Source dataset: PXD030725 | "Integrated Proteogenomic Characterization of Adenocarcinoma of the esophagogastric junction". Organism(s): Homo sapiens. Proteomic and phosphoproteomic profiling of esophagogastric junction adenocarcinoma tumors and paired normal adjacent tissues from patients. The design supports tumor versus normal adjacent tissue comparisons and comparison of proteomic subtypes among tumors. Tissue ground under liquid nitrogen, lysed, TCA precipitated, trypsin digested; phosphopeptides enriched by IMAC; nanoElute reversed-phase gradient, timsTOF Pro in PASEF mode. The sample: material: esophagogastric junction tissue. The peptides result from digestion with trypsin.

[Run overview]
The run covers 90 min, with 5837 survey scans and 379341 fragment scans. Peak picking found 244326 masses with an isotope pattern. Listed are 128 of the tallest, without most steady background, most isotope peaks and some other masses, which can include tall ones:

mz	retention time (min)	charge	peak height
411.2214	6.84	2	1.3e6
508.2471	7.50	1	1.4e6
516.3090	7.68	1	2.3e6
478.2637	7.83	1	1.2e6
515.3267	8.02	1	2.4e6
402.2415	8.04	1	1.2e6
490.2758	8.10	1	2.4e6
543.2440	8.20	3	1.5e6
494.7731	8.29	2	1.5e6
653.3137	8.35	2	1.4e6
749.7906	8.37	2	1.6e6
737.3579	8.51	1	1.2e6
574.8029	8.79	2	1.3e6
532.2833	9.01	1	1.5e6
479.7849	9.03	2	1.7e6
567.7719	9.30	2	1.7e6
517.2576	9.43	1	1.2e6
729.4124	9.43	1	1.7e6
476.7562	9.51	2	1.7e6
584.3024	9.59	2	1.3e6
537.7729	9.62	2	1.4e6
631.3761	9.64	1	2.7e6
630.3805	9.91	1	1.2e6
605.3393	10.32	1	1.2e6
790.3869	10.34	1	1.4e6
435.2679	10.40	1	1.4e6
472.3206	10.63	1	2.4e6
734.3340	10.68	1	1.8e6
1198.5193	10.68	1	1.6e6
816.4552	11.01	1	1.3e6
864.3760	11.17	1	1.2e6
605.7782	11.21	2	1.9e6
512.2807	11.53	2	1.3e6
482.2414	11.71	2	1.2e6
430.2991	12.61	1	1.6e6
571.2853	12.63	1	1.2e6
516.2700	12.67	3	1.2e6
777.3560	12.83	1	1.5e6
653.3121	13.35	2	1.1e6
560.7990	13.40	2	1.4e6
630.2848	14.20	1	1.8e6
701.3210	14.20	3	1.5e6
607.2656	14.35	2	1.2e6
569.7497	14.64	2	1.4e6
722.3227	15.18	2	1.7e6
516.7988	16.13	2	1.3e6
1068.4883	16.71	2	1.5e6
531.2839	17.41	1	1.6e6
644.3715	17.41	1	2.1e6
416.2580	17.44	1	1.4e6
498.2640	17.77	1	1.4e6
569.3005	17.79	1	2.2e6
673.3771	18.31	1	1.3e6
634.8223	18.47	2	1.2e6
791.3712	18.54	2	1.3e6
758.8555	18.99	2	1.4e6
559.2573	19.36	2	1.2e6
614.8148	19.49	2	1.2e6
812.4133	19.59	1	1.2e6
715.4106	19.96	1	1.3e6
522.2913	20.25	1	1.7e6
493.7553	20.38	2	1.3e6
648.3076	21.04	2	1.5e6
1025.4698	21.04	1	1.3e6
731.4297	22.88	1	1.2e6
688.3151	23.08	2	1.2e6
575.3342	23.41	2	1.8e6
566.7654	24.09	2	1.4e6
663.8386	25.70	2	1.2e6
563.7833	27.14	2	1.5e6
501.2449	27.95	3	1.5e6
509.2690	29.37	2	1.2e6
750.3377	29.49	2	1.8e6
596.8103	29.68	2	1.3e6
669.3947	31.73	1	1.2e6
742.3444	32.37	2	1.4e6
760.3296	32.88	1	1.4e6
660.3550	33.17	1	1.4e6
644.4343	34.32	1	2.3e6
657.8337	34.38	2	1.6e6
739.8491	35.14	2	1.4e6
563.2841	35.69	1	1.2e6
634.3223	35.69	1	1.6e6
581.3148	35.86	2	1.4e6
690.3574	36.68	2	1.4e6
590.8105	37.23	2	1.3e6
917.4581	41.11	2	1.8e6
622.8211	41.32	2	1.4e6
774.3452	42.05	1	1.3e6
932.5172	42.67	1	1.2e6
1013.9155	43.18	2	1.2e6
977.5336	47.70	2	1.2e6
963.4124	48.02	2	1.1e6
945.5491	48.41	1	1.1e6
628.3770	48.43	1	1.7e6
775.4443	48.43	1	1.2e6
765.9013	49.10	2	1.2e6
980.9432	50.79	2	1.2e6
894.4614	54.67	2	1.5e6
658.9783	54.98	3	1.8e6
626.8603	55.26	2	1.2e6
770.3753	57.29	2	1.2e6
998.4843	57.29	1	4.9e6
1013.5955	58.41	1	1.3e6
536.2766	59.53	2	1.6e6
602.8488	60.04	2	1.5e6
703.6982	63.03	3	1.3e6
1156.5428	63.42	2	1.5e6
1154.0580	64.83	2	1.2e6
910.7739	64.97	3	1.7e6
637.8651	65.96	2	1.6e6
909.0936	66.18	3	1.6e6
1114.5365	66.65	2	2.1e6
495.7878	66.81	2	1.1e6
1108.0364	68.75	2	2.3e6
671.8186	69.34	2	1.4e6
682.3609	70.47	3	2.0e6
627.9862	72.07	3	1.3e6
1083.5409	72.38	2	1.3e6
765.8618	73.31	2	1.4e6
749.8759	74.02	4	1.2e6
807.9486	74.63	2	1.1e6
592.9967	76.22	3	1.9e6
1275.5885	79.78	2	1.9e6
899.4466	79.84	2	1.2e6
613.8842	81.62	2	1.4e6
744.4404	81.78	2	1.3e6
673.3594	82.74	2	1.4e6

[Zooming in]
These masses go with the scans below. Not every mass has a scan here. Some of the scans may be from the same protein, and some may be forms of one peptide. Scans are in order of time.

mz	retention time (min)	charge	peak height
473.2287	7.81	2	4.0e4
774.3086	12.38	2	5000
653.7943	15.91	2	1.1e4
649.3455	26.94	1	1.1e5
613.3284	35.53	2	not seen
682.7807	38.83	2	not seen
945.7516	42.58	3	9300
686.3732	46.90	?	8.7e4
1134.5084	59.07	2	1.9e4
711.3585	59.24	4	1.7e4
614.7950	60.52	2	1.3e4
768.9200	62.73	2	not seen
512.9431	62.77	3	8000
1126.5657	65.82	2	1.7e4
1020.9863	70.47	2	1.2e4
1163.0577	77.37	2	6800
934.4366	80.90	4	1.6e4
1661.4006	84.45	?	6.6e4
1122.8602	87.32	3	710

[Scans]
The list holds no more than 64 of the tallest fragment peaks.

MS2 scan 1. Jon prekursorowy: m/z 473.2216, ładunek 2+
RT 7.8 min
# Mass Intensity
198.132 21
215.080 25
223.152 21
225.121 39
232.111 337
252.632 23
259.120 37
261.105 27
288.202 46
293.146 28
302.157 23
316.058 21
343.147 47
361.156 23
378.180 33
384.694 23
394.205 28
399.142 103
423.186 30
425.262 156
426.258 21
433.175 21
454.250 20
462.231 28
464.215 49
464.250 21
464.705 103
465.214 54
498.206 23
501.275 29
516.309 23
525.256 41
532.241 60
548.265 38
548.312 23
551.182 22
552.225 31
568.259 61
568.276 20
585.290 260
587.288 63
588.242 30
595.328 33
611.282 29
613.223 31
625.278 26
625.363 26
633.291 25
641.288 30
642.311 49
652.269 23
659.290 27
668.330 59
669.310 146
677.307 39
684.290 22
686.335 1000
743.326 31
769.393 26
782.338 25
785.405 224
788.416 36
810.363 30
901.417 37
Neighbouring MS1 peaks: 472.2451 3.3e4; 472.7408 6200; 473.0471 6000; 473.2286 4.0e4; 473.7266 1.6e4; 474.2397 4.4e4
Suggested sequence: C[+57.0215]VTC[+57.0215]HLR (confident, 99%)
Source protein: Prolyl endopeptidase FAP (FAP, Q12884)
Assigned peaks:
232.111	a2
288.202	y2
293.146	y4²⁺
343.147	b3-H2O
361.156	b3
384.694	y6-NH3²⁺
399.142	int. TC[+57.0215]H
425.262	y3
464.215	p-H2O²⁺
464.705	p-NH3²⁺
568.259	y4-NH3
585.290	y4
668.330	y5-H2O
669.310	y5-NH3
686.335	y5
785.405	y6

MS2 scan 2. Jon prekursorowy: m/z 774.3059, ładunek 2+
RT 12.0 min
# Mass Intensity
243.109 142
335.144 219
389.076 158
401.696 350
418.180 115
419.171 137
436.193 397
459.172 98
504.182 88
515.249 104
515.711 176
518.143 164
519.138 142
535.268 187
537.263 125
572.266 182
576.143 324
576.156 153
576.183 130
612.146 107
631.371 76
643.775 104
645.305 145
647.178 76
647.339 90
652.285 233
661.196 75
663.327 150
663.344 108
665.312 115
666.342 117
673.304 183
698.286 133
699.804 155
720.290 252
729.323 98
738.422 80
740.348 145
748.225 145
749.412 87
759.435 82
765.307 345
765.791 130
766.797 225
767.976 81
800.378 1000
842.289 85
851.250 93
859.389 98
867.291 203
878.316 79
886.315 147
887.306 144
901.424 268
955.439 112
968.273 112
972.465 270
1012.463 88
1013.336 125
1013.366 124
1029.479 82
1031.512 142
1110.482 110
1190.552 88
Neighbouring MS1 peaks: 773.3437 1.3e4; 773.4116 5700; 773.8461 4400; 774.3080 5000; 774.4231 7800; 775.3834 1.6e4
Suggested sequence: no confident match

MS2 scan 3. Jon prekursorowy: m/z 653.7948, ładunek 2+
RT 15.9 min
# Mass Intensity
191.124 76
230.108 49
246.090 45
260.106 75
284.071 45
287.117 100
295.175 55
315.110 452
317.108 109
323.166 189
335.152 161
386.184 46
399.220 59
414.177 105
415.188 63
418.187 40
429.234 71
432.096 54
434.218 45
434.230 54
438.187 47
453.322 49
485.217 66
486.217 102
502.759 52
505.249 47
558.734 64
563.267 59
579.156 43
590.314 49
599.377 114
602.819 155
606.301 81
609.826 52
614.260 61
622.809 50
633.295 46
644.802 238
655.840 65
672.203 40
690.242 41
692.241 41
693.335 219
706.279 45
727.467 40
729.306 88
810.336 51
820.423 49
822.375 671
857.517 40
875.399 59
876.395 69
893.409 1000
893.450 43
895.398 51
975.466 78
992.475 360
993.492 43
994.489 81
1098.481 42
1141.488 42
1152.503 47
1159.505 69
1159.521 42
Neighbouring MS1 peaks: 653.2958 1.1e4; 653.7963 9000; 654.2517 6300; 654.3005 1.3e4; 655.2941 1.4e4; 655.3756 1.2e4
Suggested sequence: [+26.0157]-AGC[+57.0215]VAESTAVC[+57.0215]R (fairly confident, 90%)
Source protein: IgGFc-binding protein (FCGBP, Q9Y6R7)
Assigned peaks:
260.106	int. C[+57.0215]V
287.117	a3
315.110	b3
335.152	y2
386.184	a4
414.177	b4
434.218	y3
485.217	b5
505.249	y4
606.301	y5
614.260	b6
644.802	p-H2O²⁺
693.335	y6
822.375	y7
875.399	y8-H2O
876.395	y8-NH3
893.409	y8
975.466	y9-NH3
992.475	y9
1152.503	y10

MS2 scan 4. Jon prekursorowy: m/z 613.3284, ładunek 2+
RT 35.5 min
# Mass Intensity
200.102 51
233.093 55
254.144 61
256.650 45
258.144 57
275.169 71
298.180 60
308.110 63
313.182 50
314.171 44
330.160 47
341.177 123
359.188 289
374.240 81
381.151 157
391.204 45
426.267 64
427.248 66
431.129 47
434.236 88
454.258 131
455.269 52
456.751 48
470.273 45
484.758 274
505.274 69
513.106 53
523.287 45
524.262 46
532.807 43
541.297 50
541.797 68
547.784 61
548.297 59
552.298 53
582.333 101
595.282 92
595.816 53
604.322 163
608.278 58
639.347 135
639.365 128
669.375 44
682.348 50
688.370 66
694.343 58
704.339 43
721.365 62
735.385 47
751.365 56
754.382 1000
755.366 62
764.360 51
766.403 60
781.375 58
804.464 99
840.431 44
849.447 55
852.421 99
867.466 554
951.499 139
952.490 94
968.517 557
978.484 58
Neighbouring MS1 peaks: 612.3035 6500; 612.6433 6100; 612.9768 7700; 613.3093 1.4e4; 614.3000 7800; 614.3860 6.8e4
Suggested sequence: SGLTIDGHAVGAK (confident, 99%)
Source protein: IgGFc-binding protein (FCGBP, Q9Y6R7)
Assigned peaks:
258.144	b3
275.169	y3
341.177	b4-H2O
359.188	b4
374.240	y4
381.151	int. DGHA
434.236	y9²⁺
454.258	b5-H2O
484.758	y10²⁺
541.297	y11²⁺
582.333	y6
604.322	p-H2O²⁺
639.365	y7
754.382	y8
781.375	b8
849.447	y9-H2O
852.421	b9
867.466	y9
951.499	b10
968.517	y10

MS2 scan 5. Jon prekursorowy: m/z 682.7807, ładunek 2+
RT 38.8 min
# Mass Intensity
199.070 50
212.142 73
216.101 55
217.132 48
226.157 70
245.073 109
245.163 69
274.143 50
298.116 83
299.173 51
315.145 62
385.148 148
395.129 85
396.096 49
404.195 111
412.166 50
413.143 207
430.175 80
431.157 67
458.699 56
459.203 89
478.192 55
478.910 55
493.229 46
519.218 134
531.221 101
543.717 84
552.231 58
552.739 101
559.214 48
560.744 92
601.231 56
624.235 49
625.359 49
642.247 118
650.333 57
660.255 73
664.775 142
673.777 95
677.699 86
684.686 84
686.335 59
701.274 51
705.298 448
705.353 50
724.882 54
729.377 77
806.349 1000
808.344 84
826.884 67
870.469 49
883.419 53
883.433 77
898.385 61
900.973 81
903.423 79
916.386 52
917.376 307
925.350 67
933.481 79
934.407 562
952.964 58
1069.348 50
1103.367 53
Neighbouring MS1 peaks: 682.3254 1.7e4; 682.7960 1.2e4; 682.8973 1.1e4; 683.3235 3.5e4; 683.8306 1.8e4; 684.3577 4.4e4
Suggested sequence: EDWQTWDC[+57.0215]PK (confident, 99%)
Source protein: Prolyl endopeptidase FAP (FAP, Q12884)
Assigned peaks:
245.073	b2
315.145	int. WQ
404.195	y3
413.143	b3-H2O
431.157	b3
458.699	y7-H2O²⁺
459.203	y7-NH3²⁺
519.218	y4
531.221	a4
552.231	y8-NH3²⁺
559.214	b4
560.744	y8²⁺
642.247	b5-H2O
660.255	b5
673.777	p-H2O²⁺
705.298	y5
806.349	y6
916.386	y7-H2O
917.376	y7-NH3
934.407	y7
1103.367	b8-H2O

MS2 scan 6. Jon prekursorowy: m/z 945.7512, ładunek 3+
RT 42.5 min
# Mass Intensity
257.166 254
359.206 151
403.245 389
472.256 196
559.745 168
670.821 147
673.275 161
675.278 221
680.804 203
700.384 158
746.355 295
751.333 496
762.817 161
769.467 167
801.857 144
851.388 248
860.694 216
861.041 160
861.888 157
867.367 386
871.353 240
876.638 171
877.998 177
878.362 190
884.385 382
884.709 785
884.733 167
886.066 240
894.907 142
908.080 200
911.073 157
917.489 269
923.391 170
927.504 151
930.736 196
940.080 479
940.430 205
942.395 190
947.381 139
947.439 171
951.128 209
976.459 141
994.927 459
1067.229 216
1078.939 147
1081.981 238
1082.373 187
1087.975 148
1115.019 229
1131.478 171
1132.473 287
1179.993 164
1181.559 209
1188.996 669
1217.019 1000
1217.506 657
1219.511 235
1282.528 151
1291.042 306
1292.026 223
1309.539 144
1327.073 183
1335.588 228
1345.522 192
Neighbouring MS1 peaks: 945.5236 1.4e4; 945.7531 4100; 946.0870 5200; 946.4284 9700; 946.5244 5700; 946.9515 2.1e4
Suggested sequence: ALAFGNSWQEETRPGC[+57.0215]GATEPGDC[+57.0215]PK (leaning, 80%)
Source protein: IgGFc-binding protein (FCGBP, Q9Y6R7), if the peptide is right
Assigned peaks:
673.275	y13²⁺
751.333	y14²⁺
801.857	y15²⁺
884.385	y24³⁺
940.080	p-NH3³⁺
994.927	y18²⁺
1081.981	b20²⁺
1087.975	y19²⁺
1131.478	y20²⁺
1179.993	y21-NH3²⁺
1217.019	y22²⁺

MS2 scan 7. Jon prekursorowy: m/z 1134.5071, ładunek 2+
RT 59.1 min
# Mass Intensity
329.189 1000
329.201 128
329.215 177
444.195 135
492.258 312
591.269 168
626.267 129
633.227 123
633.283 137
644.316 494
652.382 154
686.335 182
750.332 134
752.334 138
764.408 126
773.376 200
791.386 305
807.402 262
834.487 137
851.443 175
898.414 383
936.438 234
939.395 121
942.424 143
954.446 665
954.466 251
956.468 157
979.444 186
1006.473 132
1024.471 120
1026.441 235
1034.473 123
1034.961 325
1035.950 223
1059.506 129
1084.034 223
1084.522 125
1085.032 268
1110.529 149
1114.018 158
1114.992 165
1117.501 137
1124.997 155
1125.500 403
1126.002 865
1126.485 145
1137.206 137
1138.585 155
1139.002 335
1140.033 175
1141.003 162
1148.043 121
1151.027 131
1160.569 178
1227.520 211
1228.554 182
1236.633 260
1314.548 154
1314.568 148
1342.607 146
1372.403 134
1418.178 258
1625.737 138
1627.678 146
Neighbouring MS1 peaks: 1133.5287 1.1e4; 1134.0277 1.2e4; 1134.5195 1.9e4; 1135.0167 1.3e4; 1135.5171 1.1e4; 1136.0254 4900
Suggested sequence: VTQDSLFYSSNEFEEYPGR (fairly confident, 90%)
Source protein: Prolyl endopeptidase FAP (FAP, Q12884)
Assigned peaks:
329.189	y3
492.258	y4
644.316	b6
750.332	y6
773.376	b7-H2O
791.386	b7
936.438	b8-H2O
954.466	b8
1024.471	b9-NH3
1026.441	y8
1125.500	p-H2O²⁺
1126.002	p-NH3²⁺
1227.520	y10
1314.568	y11

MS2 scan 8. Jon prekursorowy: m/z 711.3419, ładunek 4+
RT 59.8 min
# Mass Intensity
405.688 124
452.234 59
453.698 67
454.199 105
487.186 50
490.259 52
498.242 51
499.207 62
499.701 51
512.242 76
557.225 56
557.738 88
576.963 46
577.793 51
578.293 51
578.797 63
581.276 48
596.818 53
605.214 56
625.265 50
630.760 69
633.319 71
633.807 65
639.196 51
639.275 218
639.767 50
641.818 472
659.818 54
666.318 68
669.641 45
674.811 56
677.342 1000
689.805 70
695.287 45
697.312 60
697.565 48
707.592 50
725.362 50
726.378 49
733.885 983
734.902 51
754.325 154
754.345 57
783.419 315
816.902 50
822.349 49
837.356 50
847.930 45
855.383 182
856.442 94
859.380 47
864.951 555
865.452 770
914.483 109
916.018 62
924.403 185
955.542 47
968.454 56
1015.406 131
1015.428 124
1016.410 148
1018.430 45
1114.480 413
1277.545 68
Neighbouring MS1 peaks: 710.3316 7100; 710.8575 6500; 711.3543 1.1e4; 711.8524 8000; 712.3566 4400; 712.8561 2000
Suggested sequence: RFDFMGTC[+57.0215]VYVLAQTC[+57.0215]GTRPGLHR (fairly confident, 90%)
Source protein: IgGFc-binding protein (FCGBP, Q9Y6R7)
Assigned peaks:
499.207	b8-H2O²⁺
499.701	b8-NH3²⁺
557.738	b9²⁺
576.963	y15³⁺
577.793	y10²⁺
578.293	y10²⁺ M+1
578.797	y10²⁺ M+2
630.760	b10-NH3²⁺
633.319	y11-NH3²⁺
639.275	b10²⁺
641.818	y11²⁺
677.342	y12²⁺
697.312	b5
725.362	y13-NH3²⁺
733.885	y13²⁺
754.325	b6
783.419	y14²⁺
855.383	b7
856.442	y15-NH3²⁺
864.951	y15²⁺
865.452	y15²⁺ M+1
914.483	y16²⁺
1015.406	b8
1016.410	b8 M+1
1114.480	b9
1277.545	b10

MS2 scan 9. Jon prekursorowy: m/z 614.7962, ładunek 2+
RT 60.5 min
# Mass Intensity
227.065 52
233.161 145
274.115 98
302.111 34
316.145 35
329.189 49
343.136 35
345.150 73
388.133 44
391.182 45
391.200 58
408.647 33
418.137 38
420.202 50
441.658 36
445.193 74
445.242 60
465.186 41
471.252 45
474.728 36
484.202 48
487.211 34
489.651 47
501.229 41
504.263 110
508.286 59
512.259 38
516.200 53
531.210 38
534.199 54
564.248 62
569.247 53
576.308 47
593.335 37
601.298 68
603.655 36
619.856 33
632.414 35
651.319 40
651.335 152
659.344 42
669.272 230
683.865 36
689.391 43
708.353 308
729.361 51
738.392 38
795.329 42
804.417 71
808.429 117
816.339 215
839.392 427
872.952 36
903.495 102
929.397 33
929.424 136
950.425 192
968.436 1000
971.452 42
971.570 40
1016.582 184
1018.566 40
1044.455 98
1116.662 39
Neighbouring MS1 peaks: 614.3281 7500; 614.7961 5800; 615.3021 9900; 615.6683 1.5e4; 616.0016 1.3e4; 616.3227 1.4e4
Suggested sequence: FIEMGFIDEK (confident, 99%)
Source protein: Prolyl endopeptidase FAP (FAP, Q12884)
Assigned peaks:
233.161	a2
391.182	y3
420.202	y7²⁺
504.263	y4
651.335	y5
708.353	y6
839.392	y7
950.425	y8-H2O
968.436	y8

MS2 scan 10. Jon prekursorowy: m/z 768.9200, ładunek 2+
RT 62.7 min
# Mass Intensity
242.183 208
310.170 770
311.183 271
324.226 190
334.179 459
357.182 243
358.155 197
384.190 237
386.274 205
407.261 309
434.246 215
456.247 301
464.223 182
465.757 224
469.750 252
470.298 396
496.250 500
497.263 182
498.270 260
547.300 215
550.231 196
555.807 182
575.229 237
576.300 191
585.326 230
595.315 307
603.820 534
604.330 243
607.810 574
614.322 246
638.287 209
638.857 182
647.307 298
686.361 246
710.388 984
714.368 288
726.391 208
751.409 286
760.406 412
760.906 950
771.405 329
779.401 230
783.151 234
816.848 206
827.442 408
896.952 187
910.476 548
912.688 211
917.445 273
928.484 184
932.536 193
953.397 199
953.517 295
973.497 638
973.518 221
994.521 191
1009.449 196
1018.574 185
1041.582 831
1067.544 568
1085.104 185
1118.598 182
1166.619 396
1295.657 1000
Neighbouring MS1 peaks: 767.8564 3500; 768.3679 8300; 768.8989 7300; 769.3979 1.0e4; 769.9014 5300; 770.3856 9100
Suggested sequence: KLEVDEITLWYK (confident, 99%)
Source protein: Prolyl endopeptidase FAP (FAP, Q12884)
Assigned peaks:
242.183	b2
310.170	y2
456.247	b8-NH3²⁺
470.298	b4
496.250	y3
585.326	b5
614.322	b10²⁺
710.388	y5
714.368	b6
760.406	p-NH3²⁺
827.442	b7
910.476	b8-H2O
928.484	b8
1041.582	b9
1067.544	y8
1166.619	y9
1295.657	y10

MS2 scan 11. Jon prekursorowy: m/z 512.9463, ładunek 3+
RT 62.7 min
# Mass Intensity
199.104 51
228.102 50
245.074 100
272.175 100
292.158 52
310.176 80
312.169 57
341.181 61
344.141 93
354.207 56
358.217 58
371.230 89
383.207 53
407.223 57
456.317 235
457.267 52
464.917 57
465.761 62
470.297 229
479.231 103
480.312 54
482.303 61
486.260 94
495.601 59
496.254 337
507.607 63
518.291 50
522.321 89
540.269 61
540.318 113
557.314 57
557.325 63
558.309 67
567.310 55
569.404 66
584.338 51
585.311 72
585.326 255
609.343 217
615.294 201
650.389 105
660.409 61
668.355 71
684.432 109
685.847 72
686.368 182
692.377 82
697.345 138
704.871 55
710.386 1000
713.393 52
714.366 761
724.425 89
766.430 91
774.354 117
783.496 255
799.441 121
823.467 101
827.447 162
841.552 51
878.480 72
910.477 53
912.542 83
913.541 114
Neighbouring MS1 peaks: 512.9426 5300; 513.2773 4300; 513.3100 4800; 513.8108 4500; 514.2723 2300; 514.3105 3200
Same neutral mass as scan 10, at another charge and at about the same time. Shared peaks include scan 10's b4, b5, b6, b7, y2, y3 and y5.
Suggested sequence: KLEVDEITLWYK (confident, 99%)
Source protein: Prolyl endopeptidase FAP (FAP, Q12884)
Assigned peaks:
310.176	y2
354.207	b3-NH3
371.230	b3
457.267	int. EITL
470.297	b4
479.231	y3-NH3
496.254	y3
557.325	a5
567.310	b5-H2O
585.326	b5
609.343	y4
686.368	a6
692.377	y5-H2O
697.345	b6-NH3
704.871	y11²⁺
710.386	y5
714.366	b6
823.467	y6
827.447	b7
910.477	b8-H2O

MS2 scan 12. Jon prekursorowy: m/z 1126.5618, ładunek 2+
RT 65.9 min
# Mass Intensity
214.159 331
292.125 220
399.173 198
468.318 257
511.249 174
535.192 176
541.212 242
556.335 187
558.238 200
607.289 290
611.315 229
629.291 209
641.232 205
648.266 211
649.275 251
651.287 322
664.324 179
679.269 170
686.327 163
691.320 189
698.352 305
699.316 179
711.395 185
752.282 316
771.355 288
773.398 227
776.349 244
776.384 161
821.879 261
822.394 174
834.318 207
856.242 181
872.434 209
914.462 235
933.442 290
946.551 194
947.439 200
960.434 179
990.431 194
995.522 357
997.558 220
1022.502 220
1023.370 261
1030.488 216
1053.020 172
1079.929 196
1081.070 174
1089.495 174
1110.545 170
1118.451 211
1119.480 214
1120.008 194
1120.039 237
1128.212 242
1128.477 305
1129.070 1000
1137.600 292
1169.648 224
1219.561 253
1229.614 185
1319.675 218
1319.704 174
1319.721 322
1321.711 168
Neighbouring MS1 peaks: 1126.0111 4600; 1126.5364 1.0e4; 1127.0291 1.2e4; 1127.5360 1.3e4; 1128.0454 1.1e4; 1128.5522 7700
Suggested sequence: YYALVC[+57.0215]YGPGIPISTLHDGR (fairly confident, 90%)
Source protein: Prolyl endopeptidase FAP (FAP, Q12884)
Assigned peaks:
511.249	b4
698.352	y6
990.431	b8
995.522	y9
1030.488	b19-H2O²⁺
1319.704	y13

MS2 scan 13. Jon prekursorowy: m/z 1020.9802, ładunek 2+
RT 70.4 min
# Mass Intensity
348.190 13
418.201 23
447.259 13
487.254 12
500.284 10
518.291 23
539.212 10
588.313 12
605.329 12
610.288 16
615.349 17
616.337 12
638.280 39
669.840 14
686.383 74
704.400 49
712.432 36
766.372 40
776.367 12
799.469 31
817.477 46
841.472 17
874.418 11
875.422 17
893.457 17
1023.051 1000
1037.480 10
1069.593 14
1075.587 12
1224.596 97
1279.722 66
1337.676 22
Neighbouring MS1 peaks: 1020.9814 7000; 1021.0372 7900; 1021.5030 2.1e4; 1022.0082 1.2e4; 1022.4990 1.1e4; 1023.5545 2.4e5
Suggested sequence: PFLEQC[+57.0215]VYDLC[+57.0215]VVGGER (fairly confident, 90%)
Source protein: IgGFc-binding protein (FCGBP, Q9Y6R7)
Assigned peaks:
418.201	y4
487.254	b4
616.337	y6
776.367	y7
874.418	b7
1037.480	b8

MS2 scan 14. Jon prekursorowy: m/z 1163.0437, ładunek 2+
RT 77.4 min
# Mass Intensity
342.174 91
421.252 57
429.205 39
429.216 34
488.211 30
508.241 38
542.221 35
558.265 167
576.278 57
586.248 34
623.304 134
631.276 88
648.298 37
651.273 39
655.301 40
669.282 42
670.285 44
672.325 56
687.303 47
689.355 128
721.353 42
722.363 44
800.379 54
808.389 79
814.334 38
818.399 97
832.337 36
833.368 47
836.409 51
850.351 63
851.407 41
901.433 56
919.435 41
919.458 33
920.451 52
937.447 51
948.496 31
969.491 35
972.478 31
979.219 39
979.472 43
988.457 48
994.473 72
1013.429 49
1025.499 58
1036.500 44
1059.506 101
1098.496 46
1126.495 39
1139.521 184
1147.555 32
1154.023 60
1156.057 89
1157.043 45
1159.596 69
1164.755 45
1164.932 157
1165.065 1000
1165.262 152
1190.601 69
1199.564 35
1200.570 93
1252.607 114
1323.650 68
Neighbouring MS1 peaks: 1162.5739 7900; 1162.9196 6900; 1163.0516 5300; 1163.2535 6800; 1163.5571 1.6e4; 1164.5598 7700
Suggested sequence: YSYTATYYIYDLSNGEFVR (fairly confident, 90%)
Source protein: Prolyl endopeptidase FAP (FAP, Q12884)
Assigned peaks:
421.252	y3
586.248	b5
669.282	b6-H2O
687.303	b6
721.353	y6
808.389	y7
832.337	b7-H2O
850.351	b7
1013.429	b8
1036.500	y9
1126.495	b9
1154.023	p-H2O²⁺
1199.564	y10

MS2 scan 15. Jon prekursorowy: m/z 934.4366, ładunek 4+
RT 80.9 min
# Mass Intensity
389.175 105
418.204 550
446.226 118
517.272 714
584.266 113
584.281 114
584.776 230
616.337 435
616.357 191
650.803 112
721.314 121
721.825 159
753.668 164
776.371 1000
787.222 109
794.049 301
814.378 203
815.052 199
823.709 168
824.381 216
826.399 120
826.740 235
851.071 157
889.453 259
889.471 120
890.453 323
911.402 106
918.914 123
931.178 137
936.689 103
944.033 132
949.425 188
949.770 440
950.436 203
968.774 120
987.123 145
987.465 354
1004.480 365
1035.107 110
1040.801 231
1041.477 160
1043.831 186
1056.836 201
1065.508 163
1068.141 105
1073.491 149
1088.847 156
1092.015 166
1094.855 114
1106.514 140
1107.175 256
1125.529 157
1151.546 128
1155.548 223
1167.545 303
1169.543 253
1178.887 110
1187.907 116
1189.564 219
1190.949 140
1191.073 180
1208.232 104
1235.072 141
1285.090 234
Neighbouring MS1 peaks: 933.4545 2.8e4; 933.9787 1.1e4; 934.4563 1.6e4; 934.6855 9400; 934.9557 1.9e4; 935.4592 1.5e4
Against scan 13, this peptide measures about 1693.77 Da heavier. The peaks in common include scan 13's y4, y6 and y7.
Suggested sequence: LDGPFAVC[+57.0215]HDTLDPRPFLEQC[+57.0215]VYDLC[+57.0215]VVGGER (fairly confident, 90%)
Source protein: IgGFc-binding protein (FCGBP, Q9Y6R7)
Assigned peaks:
418.204	y4
517.272	y5
584.281	y10²⁺
616.337	y6
721.314	b13²⁺
776.371	y7
823.709	b21³⁺
889.453	y8
949.425	b24³⁺
987.123	b25³⁺
987.465	y9-NH3
1004.480	y9
1073.491	b27³⁺
1106.514	b28³⁺
1125.529	b29³⁺
1167.545	y10
1169.543	y30³⁺
1235.072	b21²⁺

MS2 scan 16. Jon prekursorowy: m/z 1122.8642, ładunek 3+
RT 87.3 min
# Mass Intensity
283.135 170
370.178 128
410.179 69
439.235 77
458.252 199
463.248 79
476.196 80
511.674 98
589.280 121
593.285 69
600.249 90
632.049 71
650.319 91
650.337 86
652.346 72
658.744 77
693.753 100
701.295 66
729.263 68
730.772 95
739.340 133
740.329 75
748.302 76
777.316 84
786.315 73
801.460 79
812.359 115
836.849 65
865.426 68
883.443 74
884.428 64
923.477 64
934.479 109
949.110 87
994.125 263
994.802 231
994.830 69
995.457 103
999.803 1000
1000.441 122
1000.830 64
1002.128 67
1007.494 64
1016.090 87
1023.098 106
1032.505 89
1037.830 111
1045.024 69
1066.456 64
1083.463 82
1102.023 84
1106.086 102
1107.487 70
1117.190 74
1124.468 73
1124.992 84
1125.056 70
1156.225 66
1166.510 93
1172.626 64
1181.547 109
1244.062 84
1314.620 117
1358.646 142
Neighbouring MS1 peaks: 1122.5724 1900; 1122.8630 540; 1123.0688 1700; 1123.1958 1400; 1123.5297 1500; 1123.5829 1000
Suggested sequence: C[+39.9949]LLPGQSGPLC[+57.0215]DALATYAAAC[+57.0215]QAAGATVHPWR (tentative, 40%)
Source protein: IgGFc-binding protein (FCGBP, Q9Y6R7), if the peptide is right
Assigned peaks:
370.178	b3
458.252	y3
739.340	b7
865.426	y16²⁺
923.477	y8
999.803	y29³⁺
1117.190	p-NH3³⁺
1166.510	b11
1314.620	y25²⁺

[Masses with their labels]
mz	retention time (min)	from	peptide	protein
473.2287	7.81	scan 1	C[+57.0215]VTC[+57.0215]HLR	FAP
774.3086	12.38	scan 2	not assigned	-
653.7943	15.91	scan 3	[+26.0157]-AGC[+57.0215]VAESTAVC[+57.0215]R	FCGBP
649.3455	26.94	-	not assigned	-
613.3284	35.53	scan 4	SGLTIDGHAVGAK	FCGBP
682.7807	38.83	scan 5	EDWQTWDC[+57.0215]PK	FAP
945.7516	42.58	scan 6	ALAFGNSWQEETRPGC[+57.0215]GATEPGDC[+57.0215]PK (uncertain)	FCGBP, if the peptide is right
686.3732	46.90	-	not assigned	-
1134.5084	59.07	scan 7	VTQDSLFYSSNEFEEYPGR	FAP
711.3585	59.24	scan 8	RFDFMGTC[+57.0215]VYVLAQTC[+57.0215]GTRPGLHR	FCGBP
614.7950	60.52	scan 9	FIEMGFIDEK	FAP
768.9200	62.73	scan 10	KLEVDEITLWYK	FAP
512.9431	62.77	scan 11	KLEVDEITLWYK	FAP
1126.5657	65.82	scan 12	YYALVC[+57.0215]YGPGIPISTLHDGR	FAP
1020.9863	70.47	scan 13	PFLEQC[+57.0215]VYDLC[+57.0215]VVGGER	FCGBP
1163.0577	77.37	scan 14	YSYTATYYIYDLSNGEFVR	FAP
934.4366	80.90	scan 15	LDGPFAVC[+57.0215]HDTLDPRPFLEQC[+57.0215]VYDLC[+57.0215]VVGGER	FCGBP
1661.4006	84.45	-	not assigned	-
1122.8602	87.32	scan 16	C[+39.9949]LLPGQSGPLC[+57.0215]DALATYAAAC[+57.0215]QAAGATVHPWR (only a guess)	FCGBP, if the peptide is right

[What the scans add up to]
- Scans 1, 5, 7, 9, 10, 11, 12 and 14: 7 peptides of Prolyl endopeptidase FAP (FAP, Q12884). These scans cover residues 124-142, 325-334, 403-421, 438-444, 461-480, 510-521 and 607-616 of its 760 residues.
- Scans 3, 4, 8, 13 and 15: 5 peptides of IgGFc-binding protein (FCGBP, Q9Y6R7). These scans cover residues 368-380, 462-473, 680-711 and 1267-1290 of its 5405 residues. Scans 6 and 16 may belong here too.